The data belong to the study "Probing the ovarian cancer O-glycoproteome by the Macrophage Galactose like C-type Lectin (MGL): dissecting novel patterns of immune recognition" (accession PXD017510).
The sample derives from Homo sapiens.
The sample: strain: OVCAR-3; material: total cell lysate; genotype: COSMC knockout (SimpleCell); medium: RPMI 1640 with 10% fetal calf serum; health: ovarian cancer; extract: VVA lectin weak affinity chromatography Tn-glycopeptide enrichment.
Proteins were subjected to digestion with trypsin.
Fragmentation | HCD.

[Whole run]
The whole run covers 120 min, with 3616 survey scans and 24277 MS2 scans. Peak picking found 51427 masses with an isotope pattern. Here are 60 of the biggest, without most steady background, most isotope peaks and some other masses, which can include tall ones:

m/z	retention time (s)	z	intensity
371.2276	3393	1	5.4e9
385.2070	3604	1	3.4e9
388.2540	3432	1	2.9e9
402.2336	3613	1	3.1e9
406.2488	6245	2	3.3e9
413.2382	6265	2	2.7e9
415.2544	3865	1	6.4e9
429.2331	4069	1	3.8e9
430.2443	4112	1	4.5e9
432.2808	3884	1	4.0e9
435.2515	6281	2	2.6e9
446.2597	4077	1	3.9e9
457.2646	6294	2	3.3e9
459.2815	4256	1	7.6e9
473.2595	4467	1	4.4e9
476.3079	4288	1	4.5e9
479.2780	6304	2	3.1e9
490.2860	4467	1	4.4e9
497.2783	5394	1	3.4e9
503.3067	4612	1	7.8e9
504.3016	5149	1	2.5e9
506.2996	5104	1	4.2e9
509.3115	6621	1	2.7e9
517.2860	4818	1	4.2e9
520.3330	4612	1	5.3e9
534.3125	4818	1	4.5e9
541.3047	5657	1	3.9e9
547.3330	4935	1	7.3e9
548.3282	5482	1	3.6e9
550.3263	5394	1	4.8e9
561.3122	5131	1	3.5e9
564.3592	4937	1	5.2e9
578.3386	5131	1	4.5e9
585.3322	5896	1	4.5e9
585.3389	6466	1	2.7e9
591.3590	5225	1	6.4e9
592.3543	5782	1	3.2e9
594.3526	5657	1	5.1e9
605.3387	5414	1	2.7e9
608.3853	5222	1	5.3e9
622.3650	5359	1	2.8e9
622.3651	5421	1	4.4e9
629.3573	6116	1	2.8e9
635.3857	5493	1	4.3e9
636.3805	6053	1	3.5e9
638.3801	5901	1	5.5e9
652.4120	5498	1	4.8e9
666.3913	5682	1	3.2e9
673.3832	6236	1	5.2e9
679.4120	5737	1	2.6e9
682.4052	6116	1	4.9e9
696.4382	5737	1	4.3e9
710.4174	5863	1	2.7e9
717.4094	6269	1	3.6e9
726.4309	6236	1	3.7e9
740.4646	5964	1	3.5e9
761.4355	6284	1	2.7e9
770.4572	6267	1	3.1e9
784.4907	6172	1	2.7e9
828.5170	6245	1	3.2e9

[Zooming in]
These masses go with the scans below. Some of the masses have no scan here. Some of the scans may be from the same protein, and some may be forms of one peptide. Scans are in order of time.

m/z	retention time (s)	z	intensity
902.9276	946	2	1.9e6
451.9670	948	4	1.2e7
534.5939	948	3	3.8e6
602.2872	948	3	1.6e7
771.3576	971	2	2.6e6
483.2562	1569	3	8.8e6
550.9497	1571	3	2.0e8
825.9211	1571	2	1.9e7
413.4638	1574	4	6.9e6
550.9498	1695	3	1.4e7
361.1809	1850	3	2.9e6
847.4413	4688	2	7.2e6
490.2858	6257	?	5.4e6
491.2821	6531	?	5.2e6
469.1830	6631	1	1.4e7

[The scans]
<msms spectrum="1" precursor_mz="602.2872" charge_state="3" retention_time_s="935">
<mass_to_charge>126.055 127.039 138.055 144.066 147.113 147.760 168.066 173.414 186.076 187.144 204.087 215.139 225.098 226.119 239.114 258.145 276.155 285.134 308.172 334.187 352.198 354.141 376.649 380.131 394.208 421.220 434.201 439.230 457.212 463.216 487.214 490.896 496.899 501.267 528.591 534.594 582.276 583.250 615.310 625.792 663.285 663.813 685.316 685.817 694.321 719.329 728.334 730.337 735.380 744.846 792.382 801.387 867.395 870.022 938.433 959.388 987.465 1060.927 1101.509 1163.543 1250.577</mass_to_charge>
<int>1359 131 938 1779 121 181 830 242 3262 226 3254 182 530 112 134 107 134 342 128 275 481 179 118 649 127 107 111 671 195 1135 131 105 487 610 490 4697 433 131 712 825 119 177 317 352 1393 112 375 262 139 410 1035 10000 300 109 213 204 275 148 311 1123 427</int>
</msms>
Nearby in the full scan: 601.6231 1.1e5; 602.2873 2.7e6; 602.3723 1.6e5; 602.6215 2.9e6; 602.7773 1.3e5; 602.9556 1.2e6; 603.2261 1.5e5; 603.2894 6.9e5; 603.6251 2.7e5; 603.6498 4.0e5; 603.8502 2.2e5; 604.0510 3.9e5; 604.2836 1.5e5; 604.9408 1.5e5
Leading candidate: ITHSPQAHDNPQEK with O-linked sugar of composition HexNAc1 (+203.079 Da); the site is not settled (highly likely)
Source protein: Ephrin-A1 (EFNA1, P20827)
Fragment annotation: 138.055 [oxonium HexNAc fragment]; 144.066 [oxonium HexNAc fragment]; 147.113 [y1]; 168.066 [oxonium HexNAc-2H2O]; 186.076 [oxonium HexNAc-H2O]; 187.144 [a2]; 204.087 [oxonium HexNAc]; 215.139 [b2]; 225.098 [internal HS]; 226.119 [internal PQ]; 239.114 [internal TH]; 258.145 [y2-H2O]; 276.155 [y2]; 334.187 [b3-H2O]; 352.198 [b3]; 421.220 [b4-H2O]; 434.201 [y7^2+]; 439.230 [b4]; 463.216 [y12^3+]; 496.899 [y13^3+]; 501.267 [y4]; 534.594 [Y0^3+]; 582.276 [y10^2+]; 615.310 [y5]; 625.792 [y11^2+]; 663.285 [internal PQAHDN]; 663.813 [b12^2+]; 685.316 [y12-H2O^2+]; 685.817 [y12-H2O^2+ M+1]; 694.321 [y12^2+]; 719.329 [b13-H2O^2+]; 728.334 [b13^2+]; 730.337 [y6]; 735.380 [b7]; 744.846 [y13^2+]; 801.387 [Y0^2+]; 867.395 [y7]; 938.433 [y8]; 987.465 [b9]; 1101.509 [b10]; 1163.543 [y10]; 1250.577 [y11]

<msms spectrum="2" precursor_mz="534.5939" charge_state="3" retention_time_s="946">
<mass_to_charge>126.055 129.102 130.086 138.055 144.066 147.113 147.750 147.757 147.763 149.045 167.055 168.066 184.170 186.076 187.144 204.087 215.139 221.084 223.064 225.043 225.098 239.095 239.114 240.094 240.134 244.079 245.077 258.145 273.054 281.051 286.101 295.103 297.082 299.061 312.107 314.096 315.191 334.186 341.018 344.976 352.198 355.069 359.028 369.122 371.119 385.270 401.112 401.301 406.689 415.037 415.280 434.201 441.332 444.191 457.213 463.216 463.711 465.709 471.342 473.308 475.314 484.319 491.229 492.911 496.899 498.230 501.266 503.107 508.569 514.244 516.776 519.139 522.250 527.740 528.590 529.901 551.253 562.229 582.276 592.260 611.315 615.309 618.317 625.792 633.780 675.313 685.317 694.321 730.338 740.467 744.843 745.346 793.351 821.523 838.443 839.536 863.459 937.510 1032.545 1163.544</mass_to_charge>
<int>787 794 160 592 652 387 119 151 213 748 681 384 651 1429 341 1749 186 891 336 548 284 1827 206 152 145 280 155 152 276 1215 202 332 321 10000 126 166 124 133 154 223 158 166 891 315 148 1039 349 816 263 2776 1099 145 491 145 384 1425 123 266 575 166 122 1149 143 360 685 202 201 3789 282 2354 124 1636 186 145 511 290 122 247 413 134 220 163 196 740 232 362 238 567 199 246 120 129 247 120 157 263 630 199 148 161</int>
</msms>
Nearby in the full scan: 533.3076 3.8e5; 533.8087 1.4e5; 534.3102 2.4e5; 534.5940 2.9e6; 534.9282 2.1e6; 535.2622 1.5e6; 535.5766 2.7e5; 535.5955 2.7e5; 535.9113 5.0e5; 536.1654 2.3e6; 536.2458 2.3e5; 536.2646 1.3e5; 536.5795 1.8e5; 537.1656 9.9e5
Leading candidate: ITHSPQAHDNPQEK (highly likely)
Source protein: Ephrin-A1 (EFNA1, P20827)
Fragment annotation: 129.102 [y1-H2O]; 130.086 [y1-NH3]; 147.113 [y1]; 187.144 [a2]; 215.139 [b2]; 258.145 [y2-H2O]; 334.186 [b3-H2O]; 352.198 [b3]; 434.201 [y7^2+]; 463.216 [y12^3+]; 496.899 [y13^3+]; 501.266 [y4]; 528.590 [precursor-H2O^3+]; 551.253 [b10^2+]; 582.276 [y10^2+]; 615.309 [y5]; 625.792 [y11^2+]; 685.317 [y12-H2O^2+]; 694.321 [y12^2+]; 730.338 [y6]; 744.843 [y13^2+]; 745.346 [y13^2+ M+1]; 1163.544 [y10]

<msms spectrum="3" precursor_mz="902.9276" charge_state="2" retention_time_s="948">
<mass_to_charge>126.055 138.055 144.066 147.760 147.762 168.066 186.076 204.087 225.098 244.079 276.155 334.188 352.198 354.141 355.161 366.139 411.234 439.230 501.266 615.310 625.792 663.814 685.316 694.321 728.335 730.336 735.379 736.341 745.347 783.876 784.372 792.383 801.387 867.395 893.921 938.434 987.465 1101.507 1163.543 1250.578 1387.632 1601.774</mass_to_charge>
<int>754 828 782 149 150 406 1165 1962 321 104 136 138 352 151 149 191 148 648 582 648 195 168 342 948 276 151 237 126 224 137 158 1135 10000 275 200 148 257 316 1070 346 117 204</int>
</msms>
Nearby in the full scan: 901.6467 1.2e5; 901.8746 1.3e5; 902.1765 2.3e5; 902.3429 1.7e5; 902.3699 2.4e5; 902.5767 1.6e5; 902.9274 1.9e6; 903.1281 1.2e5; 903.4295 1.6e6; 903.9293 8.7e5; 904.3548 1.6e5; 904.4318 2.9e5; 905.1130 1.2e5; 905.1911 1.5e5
Relative to scan 2, this peptide measures about 203.08 Da heavier. The peaks in common include scan 2's y4, y5, y6, y10, y11^2+ and y12^2+.
Leading candidate: IT[HexNAc]HSPQAHDNPQEK (highly likely)
Source protein: Ephrin-A1 (EFNA1, P20827)
Fragment annotation: 276.155 [y2]; 501.266 [y4]; 615.310 [y5]; 625.792 [y11^2+]; 685.316 [y12-H2O^2+]; 694.321 [y12^2+]; 730.336 [y6]; 867.395 [y7]; 893.921 [precursor-H2O^2+]; 938.434 [y8]; 1163.543 [y10]; 1250.578 [y11]; 1387.632 [y12]

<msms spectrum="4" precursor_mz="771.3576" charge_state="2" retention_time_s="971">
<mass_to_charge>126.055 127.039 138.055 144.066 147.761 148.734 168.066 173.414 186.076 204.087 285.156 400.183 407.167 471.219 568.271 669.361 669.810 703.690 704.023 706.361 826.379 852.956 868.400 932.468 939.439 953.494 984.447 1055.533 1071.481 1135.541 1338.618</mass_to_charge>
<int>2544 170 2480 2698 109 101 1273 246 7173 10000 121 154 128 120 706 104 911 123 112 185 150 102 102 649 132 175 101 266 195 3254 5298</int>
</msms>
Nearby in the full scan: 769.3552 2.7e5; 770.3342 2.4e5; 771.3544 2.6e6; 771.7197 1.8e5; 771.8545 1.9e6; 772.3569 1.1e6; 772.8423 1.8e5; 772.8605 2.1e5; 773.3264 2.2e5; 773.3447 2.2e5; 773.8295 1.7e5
Leading candidate: not identified

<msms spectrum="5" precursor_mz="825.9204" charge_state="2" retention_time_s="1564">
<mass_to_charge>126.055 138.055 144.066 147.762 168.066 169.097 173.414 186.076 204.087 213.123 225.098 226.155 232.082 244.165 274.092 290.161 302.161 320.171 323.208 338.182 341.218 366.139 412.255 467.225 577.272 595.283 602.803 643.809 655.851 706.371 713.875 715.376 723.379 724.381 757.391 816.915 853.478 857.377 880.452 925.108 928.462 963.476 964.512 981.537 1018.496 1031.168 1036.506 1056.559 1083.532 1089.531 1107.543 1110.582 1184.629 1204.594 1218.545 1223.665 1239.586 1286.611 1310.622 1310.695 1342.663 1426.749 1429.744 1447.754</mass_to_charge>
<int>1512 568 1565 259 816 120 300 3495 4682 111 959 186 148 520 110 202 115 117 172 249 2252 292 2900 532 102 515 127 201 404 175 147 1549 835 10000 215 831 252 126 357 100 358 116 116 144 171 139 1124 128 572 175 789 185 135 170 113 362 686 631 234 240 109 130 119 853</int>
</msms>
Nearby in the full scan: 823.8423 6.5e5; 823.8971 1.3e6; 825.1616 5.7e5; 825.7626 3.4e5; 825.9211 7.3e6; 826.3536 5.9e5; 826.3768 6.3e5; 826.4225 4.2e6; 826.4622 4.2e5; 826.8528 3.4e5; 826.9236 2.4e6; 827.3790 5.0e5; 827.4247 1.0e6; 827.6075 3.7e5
Leading candidate: HSLEQKPT[HexNAc]DAPPK (highly likely)
Source protein: HLA class II histocompatibility antigen gamma chain (CD74, P04233)
Fragment annotation: 225.098 [b2]; 226.155 [y2-H2O]; 244.165 [y2]; 320.171 [b3-H2O]; 323.208 [y3-H2O]; 338.182 [b3]; 341.218 [y3]; 412.255 [y4]; 467.225 [b4]; 577.272 [b5-H2O]; 595.283 [b5]; 713.875 [y11^2+]; 723.379 [b6]; 757.391 [y12^2+]; 816.915 [precursor-H2O^2+]; 928.462 [y7]; 1056.559 [y8]; 1239.586 [b9]; 1310.622 [b10]; 1426.749 [y11]

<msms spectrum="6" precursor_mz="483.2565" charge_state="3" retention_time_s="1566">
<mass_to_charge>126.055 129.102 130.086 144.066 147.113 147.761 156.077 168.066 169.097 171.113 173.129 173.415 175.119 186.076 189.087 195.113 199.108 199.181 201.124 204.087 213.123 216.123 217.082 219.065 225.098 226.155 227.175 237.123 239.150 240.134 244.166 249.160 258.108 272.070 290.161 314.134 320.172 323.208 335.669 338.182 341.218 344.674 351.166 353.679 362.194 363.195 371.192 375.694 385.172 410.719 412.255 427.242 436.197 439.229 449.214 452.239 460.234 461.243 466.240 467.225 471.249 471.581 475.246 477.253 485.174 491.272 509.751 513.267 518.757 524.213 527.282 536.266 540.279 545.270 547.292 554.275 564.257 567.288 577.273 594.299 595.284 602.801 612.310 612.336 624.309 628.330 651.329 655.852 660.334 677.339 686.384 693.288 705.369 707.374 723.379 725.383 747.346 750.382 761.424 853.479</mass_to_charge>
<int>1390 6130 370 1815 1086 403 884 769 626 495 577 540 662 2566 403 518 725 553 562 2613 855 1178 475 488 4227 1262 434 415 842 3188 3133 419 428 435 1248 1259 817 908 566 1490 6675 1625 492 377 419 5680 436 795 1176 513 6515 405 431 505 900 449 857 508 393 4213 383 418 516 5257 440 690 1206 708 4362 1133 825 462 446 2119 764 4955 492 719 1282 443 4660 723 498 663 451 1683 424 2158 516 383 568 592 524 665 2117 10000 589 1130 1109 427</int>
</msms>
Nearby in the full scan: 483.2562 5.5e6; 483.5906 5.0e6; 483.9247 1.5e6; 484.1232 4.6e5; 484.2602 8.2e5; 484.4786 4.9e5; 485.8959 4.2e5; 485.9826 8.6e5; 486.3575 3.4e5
Against scan 5, the neutral mass is about 203.08 Da lighter. The peaks in common include scan 5's b2, b3, b4, b5, b6, y2, y3 and y4. Shifted by that mass, divided by the ion's charge: that scan's y7 to 725.383, y8 to 853.479, y11^2+ to 612.336, y12^2+ to 655.852.
Leading candidate: HSLEQKPTDAPPK (almost certain)
Source protein: HLA class II histocompatibility antigen gamma chain (CD74, P04233)
Fragment annotation: 129.102 [y1-H2O]; 130.086 [y1-NH3]; 147.113 [y1]; 169.097 [internal AP]; 171.113 [y3^2+]; 173.129 [internal SL-CO]; 189.087 [internal TD-CO]; 195.113 [internal PP]; 199.108 [internal PT]; 201.124 [internal SL]; 217.082 [internal TD]; 225.098 [b2]; 226.155 [y2-H2O]; 244.166 [y2]; 258.108 [internal EQ]; 314.134 [internal PTD]; 320.172 [b3-H2O]; 323.208 [y3-H2O]; 338.182 [b3]; 341.218 [y3]; 353.679 [b6-NH3^2+]; 362.194 [b6^2+]; 363.195 [y7^2+]; 371.192 [internal LEQ]; 385.172 [internal PTDA]; 410.719 [b7^2+]; 412.255 [y4]; 427.242 [y8^2+]; 439.229 [a4]; 449.214 [b4-H2O]; 452.239 [b8-H2O^2+]; 461.243 [b8^2+]; 467.225 [b4]; 477.253 [precursor-H2O^3+]; 491.272 [y9^2+]; 509.751 [b9-H2O^2+]; 518.757 [b9^2+]; 527.282 [y5]; 545.270 [b10-H2O^2+]; 554.275 [b10^2+]; 567.288 [a5]; 577.273 [b5-H2O]; 595.284 [b5]; 602.801 [b11^2+]; 612.336 [y11^2+]; 628.330 [y6]; 651.329 [b12^2+]; 655.852 [y12^2+]; 705.369 [b6-H2O]; 707.374 [y7-H2O]; 723.379 [b6]; 725.383 [y7]; 853.479 [y8]

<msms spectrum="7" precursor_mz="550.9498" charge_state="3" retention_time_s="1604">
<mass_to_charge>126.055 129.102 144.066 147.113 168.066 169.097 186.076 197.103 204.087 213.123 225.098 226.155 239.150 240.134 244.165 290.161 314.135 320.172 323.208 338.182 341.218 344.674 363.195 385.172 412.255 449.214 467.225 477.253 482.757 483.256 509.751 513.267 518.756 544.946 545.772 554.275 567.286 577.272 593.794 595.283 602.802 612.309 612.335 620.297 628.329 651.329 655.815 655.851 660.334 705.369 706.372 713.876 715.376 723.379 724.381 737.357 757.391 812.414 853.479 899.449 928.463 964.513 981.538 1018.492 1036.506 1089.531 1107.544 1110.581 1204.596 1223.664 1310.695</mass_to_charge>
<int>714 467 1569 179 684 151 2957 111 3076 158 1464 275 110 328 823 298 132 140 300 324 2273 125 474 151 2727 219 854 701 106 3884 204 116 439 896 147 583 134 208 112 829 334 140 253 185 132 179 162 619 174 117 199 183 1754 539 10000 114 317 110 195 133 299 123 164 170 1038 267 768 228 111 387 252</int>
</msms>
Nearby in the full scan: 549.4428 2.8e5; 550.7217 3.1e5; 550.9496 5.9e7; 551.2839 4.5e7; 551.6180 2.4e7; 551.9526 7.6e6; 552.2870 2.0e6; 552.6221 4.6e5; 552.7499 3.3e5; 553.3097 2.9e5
Same neutral mass as scan 5, at another charge. Recurring here: that scan's b5, b6, y2, y3, y4, y7, y11^2+ and y12^2+.
Leading candidate: HSLEQKPT[HexNAc]DAPPK (more likely than not)
Source protein: HLA class II histocompatibility antigen gamma chain (CD74, P04233), if the peptide is right
Fragment annotation: 129.102 [y1-H2O]; 147.113 [y1]; 197.103 [a2]; 225.098 [b2]; 226.155 [y2-H2O]; 244.165 [y2]; 320.172 [b3-H2O]; 323.208 [y3-H2O]; 338.182 [b3]; 341.218 [y3]; 412.255 [y4]; 449.214 [b4-H2O]; 467.225 [b4]; 483.256 [internal EQKP]; 544.946 [precursor-H2O^3+]; 554.275 [b8-NH3^2+]; 567.286 [a5]; 577.272 [b5-H2O]; 595.283 [b5]; 620.297 [b9^2+]; 655.815 [b10^2+]; 705.369 [b6-H2O]; 713.876 [y11^2+]; 723.379 [b6]; 757.391 [y12^2+]; 928.463 [y7]

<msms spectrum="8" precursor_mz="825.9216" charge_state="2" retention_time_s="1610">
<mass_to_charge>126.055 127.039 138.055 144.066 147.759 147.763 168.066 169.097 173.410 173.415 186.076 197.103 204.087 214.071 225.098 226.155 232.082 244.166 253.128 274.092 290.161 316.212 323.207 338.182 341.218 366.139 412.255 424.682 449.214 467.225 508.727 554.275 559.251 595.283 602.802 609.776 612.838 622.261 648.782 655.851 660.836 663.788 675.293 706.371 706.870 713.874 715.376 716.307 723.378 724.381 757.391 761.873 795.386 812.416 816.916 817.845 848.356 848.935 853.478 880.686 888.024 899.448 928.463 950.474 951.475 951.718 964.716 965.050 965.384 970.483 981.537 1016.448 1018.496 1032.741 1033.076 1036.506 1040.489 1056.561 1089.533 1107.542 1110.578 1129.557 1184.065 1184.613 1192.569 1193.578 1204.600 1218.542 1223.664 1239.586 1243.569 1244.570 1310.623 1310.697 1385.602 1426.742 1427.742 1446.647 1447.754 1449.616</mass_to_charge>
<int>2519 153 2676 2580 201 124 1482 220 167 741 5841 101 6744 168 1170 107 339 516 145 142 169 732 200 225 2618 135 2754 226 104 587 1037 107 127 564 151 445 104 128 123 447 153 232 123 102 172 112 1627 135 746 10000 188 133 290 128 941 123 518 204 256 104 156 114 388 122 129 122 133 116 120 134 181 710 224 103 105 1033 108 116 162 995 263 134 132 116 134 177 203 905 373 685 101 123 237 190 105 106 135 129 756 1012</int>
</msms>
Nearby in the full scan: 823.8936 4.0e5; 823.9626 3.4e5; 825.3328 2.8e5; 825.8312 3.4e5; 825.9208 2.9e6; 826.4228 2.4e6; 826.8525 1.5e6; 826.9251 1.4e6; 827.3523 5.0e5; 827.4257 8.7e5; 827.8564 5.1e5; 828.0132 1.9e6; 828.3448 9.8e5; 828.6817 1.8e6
Same precursor as scan 5. Shared peaks include scan 5's y2, y3, y4, y7, y8, y11, y11^2+ and y12^2+.
Leading candidate: HSLEQKPT[HexNAc]DAPPK (highly likely)
Source protein: HLA class II histocompatibility antigen gamma chain (CD74, P04233)
Fragment annotation: 197.103 [a2]; 225.098 [b2]; 226.155 [y2-H2O]; 244.166 [y2]; 323.207 [y3-H2O]; 338.182 [b3]; 341.218 [y3]; 412.255 [y4]; 449.214 [b4-H2O]; 467.225 [b4]; 554.275 [b8-NH3^2+]; 595.283 [b5]; 713.874 [y11^2+]; 723.378 [b6]; 757.391 [y12^2+]; 816.916 [precursor-H2O^2+]; 928.463 [y7]; 1056.561 [y8]; 1184.613 [y9]; 1239.586 [b9]; 1310.623 [b10]; 1426.742 [y11]; 1427.742 [y11 M+1]

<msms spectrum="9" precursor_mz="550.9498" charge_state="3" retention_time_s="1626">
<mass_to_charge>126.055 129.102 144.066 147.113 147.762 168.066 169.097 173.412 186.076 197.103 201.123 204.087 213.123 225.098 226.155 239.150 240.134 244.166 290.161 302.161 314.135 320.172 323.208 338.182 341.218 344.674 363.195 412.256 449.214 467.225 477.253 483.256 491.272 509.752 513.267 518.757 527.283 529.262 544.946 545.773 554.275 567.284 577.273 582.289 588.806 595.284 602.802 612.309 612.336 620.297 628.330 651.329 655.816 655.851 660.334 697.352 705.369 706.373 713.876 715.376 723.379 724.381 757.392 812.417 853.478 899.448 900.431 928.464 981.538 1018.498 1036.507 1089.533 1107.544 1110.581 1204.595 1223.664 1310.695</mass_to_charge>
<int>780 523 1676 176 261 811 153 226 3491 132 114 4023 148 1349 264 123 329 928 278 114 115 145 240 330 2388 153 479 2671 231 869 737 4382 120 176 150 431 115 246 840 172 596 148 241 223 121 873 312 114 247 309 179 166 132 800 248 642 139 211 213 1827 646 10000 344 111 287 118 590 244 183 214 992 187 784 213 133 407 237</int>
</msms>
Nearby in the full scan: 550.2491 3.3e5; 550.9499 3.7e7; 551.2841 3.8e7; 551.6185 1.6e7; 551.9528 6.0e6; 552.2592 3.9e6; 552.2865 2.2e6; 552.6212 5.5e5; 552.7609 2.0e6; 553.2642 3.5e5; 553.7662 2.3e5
Same neutral mass and time as scan 8, whose b5, b6, y2, y3, y4, y7, y11^2+ and y12^2+ are here too. So it is probably the same peptide, although on its own this scan gives no match.
Leading candidate: no reliable match

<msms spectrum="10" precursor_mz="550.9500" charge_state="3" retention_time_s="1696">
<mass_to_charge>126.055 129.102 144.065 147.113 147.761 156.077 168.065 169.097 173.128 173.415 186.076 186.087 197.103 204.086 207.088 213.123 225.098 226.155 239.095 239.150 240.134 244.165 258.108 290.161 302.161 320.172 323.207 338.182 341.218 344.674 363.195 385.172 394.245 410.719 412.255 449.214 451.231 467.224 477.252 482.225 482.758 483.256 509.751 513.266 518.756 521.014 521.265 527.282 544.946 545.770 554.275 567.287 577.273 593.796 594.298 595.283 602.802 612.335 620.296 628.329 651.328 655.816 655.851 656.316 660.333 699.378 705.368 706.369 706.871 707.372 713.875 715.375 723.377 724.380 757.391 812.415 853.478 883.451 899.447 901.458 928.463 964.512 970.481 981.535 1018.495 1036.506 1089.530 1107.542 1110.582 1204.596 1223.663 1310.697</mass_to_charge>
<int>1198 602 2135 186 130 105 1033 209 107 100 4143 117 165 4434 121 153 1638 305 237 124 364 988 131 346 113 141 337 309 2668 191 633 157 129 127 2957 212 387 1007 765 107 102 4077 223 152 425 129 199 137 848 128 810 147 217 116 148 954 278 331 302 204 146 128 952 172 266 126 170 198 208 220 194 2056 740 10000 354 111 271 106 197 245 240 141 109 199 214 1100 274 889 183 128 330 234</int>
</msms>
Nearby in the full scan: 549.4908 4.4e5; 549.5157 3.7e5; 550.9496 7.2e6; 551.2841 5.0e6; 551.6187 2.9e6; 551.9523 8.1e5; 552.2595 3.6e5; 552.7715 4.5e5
The same neutral mass as scan 8, in a different charge state. Recurring here: scan 8's b5, b6, y2, y3, y4, y7, y11^2+ and y12^2+.
Leading candidate: HSLEQKPT[HexNAc]DAPPK (highly likely)
Source protein: HLA class II histocompatibility antigen gamma chain (CD74, P04233)
Fragment annotation: 129.102 [y1-H2O]; 147.113 [y1]; 197.103 [a2]; 207.088 [b2-H2O]; 225.098 [b2]; 226.155 [y2-H2O]; 244.165 [y2]; 320.172 [b3-H2O]; 323.207 [y3-H2O]; 338.182 [b3]; 341.218 [y3]; 394.245 [y4-H2O]; 410.719 [b7^2+]; 412.255 [y4]; 449.214 [b4-H2O]; 467.224 [b4]; 483.256 [internal EQKP]; 527.282 [y5]; 544.946 [precursor-H2O^3+]; 554.275 [b8-NH3^2+]; 567.287 [a5]; 577.273 [b5-H2O]; 595.283 [b5]; 620.296 [b9^2+]; 655.816 [b10^2+]; 656.316 [b10^2+ M+1]; 705.368 [b6-H2O]; 713.875 [y11^2+]; 723.377 [b6]; 757.391 [y12^2+]; 928.463 [y7]

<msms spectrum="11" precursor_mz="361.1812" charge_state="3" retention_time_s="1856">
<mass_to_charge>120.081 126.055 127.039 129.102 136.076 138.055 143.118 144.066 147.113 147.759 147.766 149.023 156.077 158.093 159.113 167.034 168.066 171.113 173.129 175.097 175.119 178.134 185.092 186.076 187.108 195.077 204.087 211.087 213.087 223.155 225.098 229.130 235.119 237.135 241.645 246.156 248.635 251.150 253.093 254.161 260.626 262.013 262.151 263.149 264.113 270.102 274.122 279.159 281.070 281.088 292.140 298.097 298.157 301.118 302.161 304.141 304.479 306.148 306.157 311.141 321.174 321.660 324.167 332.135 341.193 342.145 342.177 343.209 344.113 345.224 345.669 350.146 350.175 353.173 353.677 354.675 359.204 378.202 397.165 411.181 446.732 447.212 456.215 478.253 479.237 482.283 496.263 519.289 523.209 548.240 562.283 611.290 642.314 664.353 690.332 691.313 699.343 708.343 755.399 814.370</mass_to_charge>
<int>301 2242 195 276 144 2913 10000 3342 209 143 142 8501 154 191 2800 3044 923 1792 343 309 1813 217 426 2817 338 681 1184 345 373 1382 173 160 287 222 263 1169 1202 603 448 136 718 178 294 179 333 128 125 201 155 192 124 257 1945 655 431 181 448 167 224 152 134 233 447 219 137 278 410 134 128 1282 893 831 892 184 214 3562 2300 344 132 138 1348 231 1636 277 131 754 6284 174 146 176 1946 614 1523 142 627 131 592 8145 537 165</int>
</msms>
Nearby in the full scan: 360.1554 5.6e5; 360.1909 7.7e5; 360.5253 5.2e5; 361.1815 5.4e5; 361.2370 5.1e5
Leading candidate: unidentified

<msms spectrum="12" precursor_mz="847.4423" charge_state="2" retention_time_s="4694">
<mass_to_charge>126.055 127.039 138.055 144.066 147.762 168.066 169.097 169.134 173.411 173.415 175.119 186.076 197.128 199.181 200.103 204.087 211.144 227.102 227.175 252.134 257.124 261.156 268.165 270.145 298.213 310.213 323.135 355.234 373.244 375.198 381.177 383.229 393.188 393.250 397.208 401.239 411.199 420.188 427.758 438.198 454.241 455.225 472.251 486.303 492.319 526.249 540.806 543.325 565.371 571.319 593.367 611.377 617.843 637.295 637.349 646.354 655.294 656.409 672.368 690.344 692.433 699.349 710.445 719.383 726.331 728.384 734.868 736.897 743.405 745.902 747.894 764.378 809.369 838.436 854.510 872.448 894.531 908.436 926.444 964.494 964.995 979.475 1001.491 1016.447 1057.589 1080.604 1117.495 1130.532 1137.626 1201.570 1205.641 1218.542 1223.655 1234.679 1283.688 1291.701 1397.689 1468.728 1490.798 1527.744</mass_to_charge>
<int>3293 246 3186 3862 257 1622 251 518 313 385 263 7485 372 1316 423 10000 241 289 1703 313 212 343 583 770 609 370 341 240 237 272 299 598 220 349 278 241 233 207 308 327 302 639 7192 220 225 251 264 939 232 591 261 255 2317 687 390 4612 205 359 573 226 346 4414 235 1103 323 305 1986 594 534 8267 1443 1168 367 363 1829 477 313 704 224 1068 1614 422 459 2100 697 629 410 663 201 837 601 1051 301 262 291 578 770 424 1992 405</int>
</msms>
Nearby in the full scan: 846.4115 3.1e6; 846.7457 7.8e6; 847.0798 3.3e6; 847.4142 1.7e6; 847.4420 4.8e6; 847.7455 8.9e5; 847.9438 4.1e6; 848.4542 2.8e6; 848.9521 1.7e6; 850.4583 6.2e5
Leading candidate: AQGPGPEPTLGPLTR + O-linked sugar of composition HexNAc1 (+203.079 Da) (site open) (highly likely)
Source protein: Transmembrane prolyl 4-hydroxylase (P4HTM, Q9NXG6)
Fragment annotation: 138.055 [oxonium HexNAc fragment]; 144.066 [oxonium HexNAc fragment]; 168.066 [oxonium HexNAc-2H2O]; 175.119 [y1]; 186.076 [oxonium HexNAc-H2O]; 200.103 [b2]; 204.087 [oxonium HexNAc]; 211.144 [internal PL]; 227.102 [internal PE]; 252.134 [internal PGP]; 257.124 [b3]; 268.165 [internal LGP]; 381.177 [internal PGPE]; 393.188 [b5-H2O]; 411.199 [b5]; 427.758 [y8^2+]; 486.303 [y4]; 540.806 [y10^2+]; 543.325 [y5]; 617.843 [y12^2+]; 637.295 [b7]; 637.349 [y13-H2O^2+]; 646.354 [y13^2+]; 656.409 [y6]; 745.902 [Y0^2+]; 854.510 [y8]; 1080.604 [y10]; 1137.626 [y11]; 1234.679 [y12]; 1291.701 [y13]; 1490.798 [Y0]

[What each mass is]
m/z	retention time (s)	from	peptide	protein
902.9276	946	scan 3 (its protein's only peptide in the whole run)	IT[HexNAc]HSPQAHDNPQEK	EFNA1 (rests on one peptide)
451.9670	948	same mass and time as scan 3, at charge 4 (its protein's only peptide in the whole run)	IT[HexNAc]HSPQAHDNPQEK	EFNA1 (rests on one peptide)
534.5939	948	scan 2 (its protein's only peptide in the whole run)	ITHSPQAHDNPQEK	EFNA1 (rests on one peptide)
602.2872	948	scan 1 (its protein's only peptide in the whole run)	ITHSPQAHDNPQEK, carrying O-linked sugar of composition HexNAc1 (+203.079 Da) at an undetermined site	EFNA1 (rests on one peptide)
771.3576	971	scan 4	unlabelled	-
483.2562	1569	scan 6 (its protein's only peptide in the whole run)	HSLEQKPTDAPPK	CD74 (rests on one peptide)
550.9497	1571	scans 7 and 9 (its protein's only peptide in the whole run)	HSLEQKPT[HexNAc]DAPPK (uncertain)	CD74, if the peptide is right (rests on one peptide)
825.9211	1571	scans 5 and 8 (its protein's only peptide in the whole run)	HSLEQKPT[HexNAc]DAPPK	CD74 (rests on one peptide)
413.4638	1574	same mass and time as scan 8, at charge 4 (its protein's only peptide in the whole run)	HSLEQKPT[HexNAc]DAPPK	CD74 (rests on one peptide)
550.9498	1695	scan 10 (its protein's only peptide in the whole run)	HSLEQKPT[HexNAc]DAPPK	CD74 (rests on one peptide)
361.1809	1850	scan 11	unlabelled	-
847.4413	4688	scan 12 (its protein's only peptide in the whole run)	AQGPGPEPTLGPLTR with O-linked sugar of composition HexNAc1 (+203.079 Da) (unlocalised)	P4HTM (rests on one peptide)
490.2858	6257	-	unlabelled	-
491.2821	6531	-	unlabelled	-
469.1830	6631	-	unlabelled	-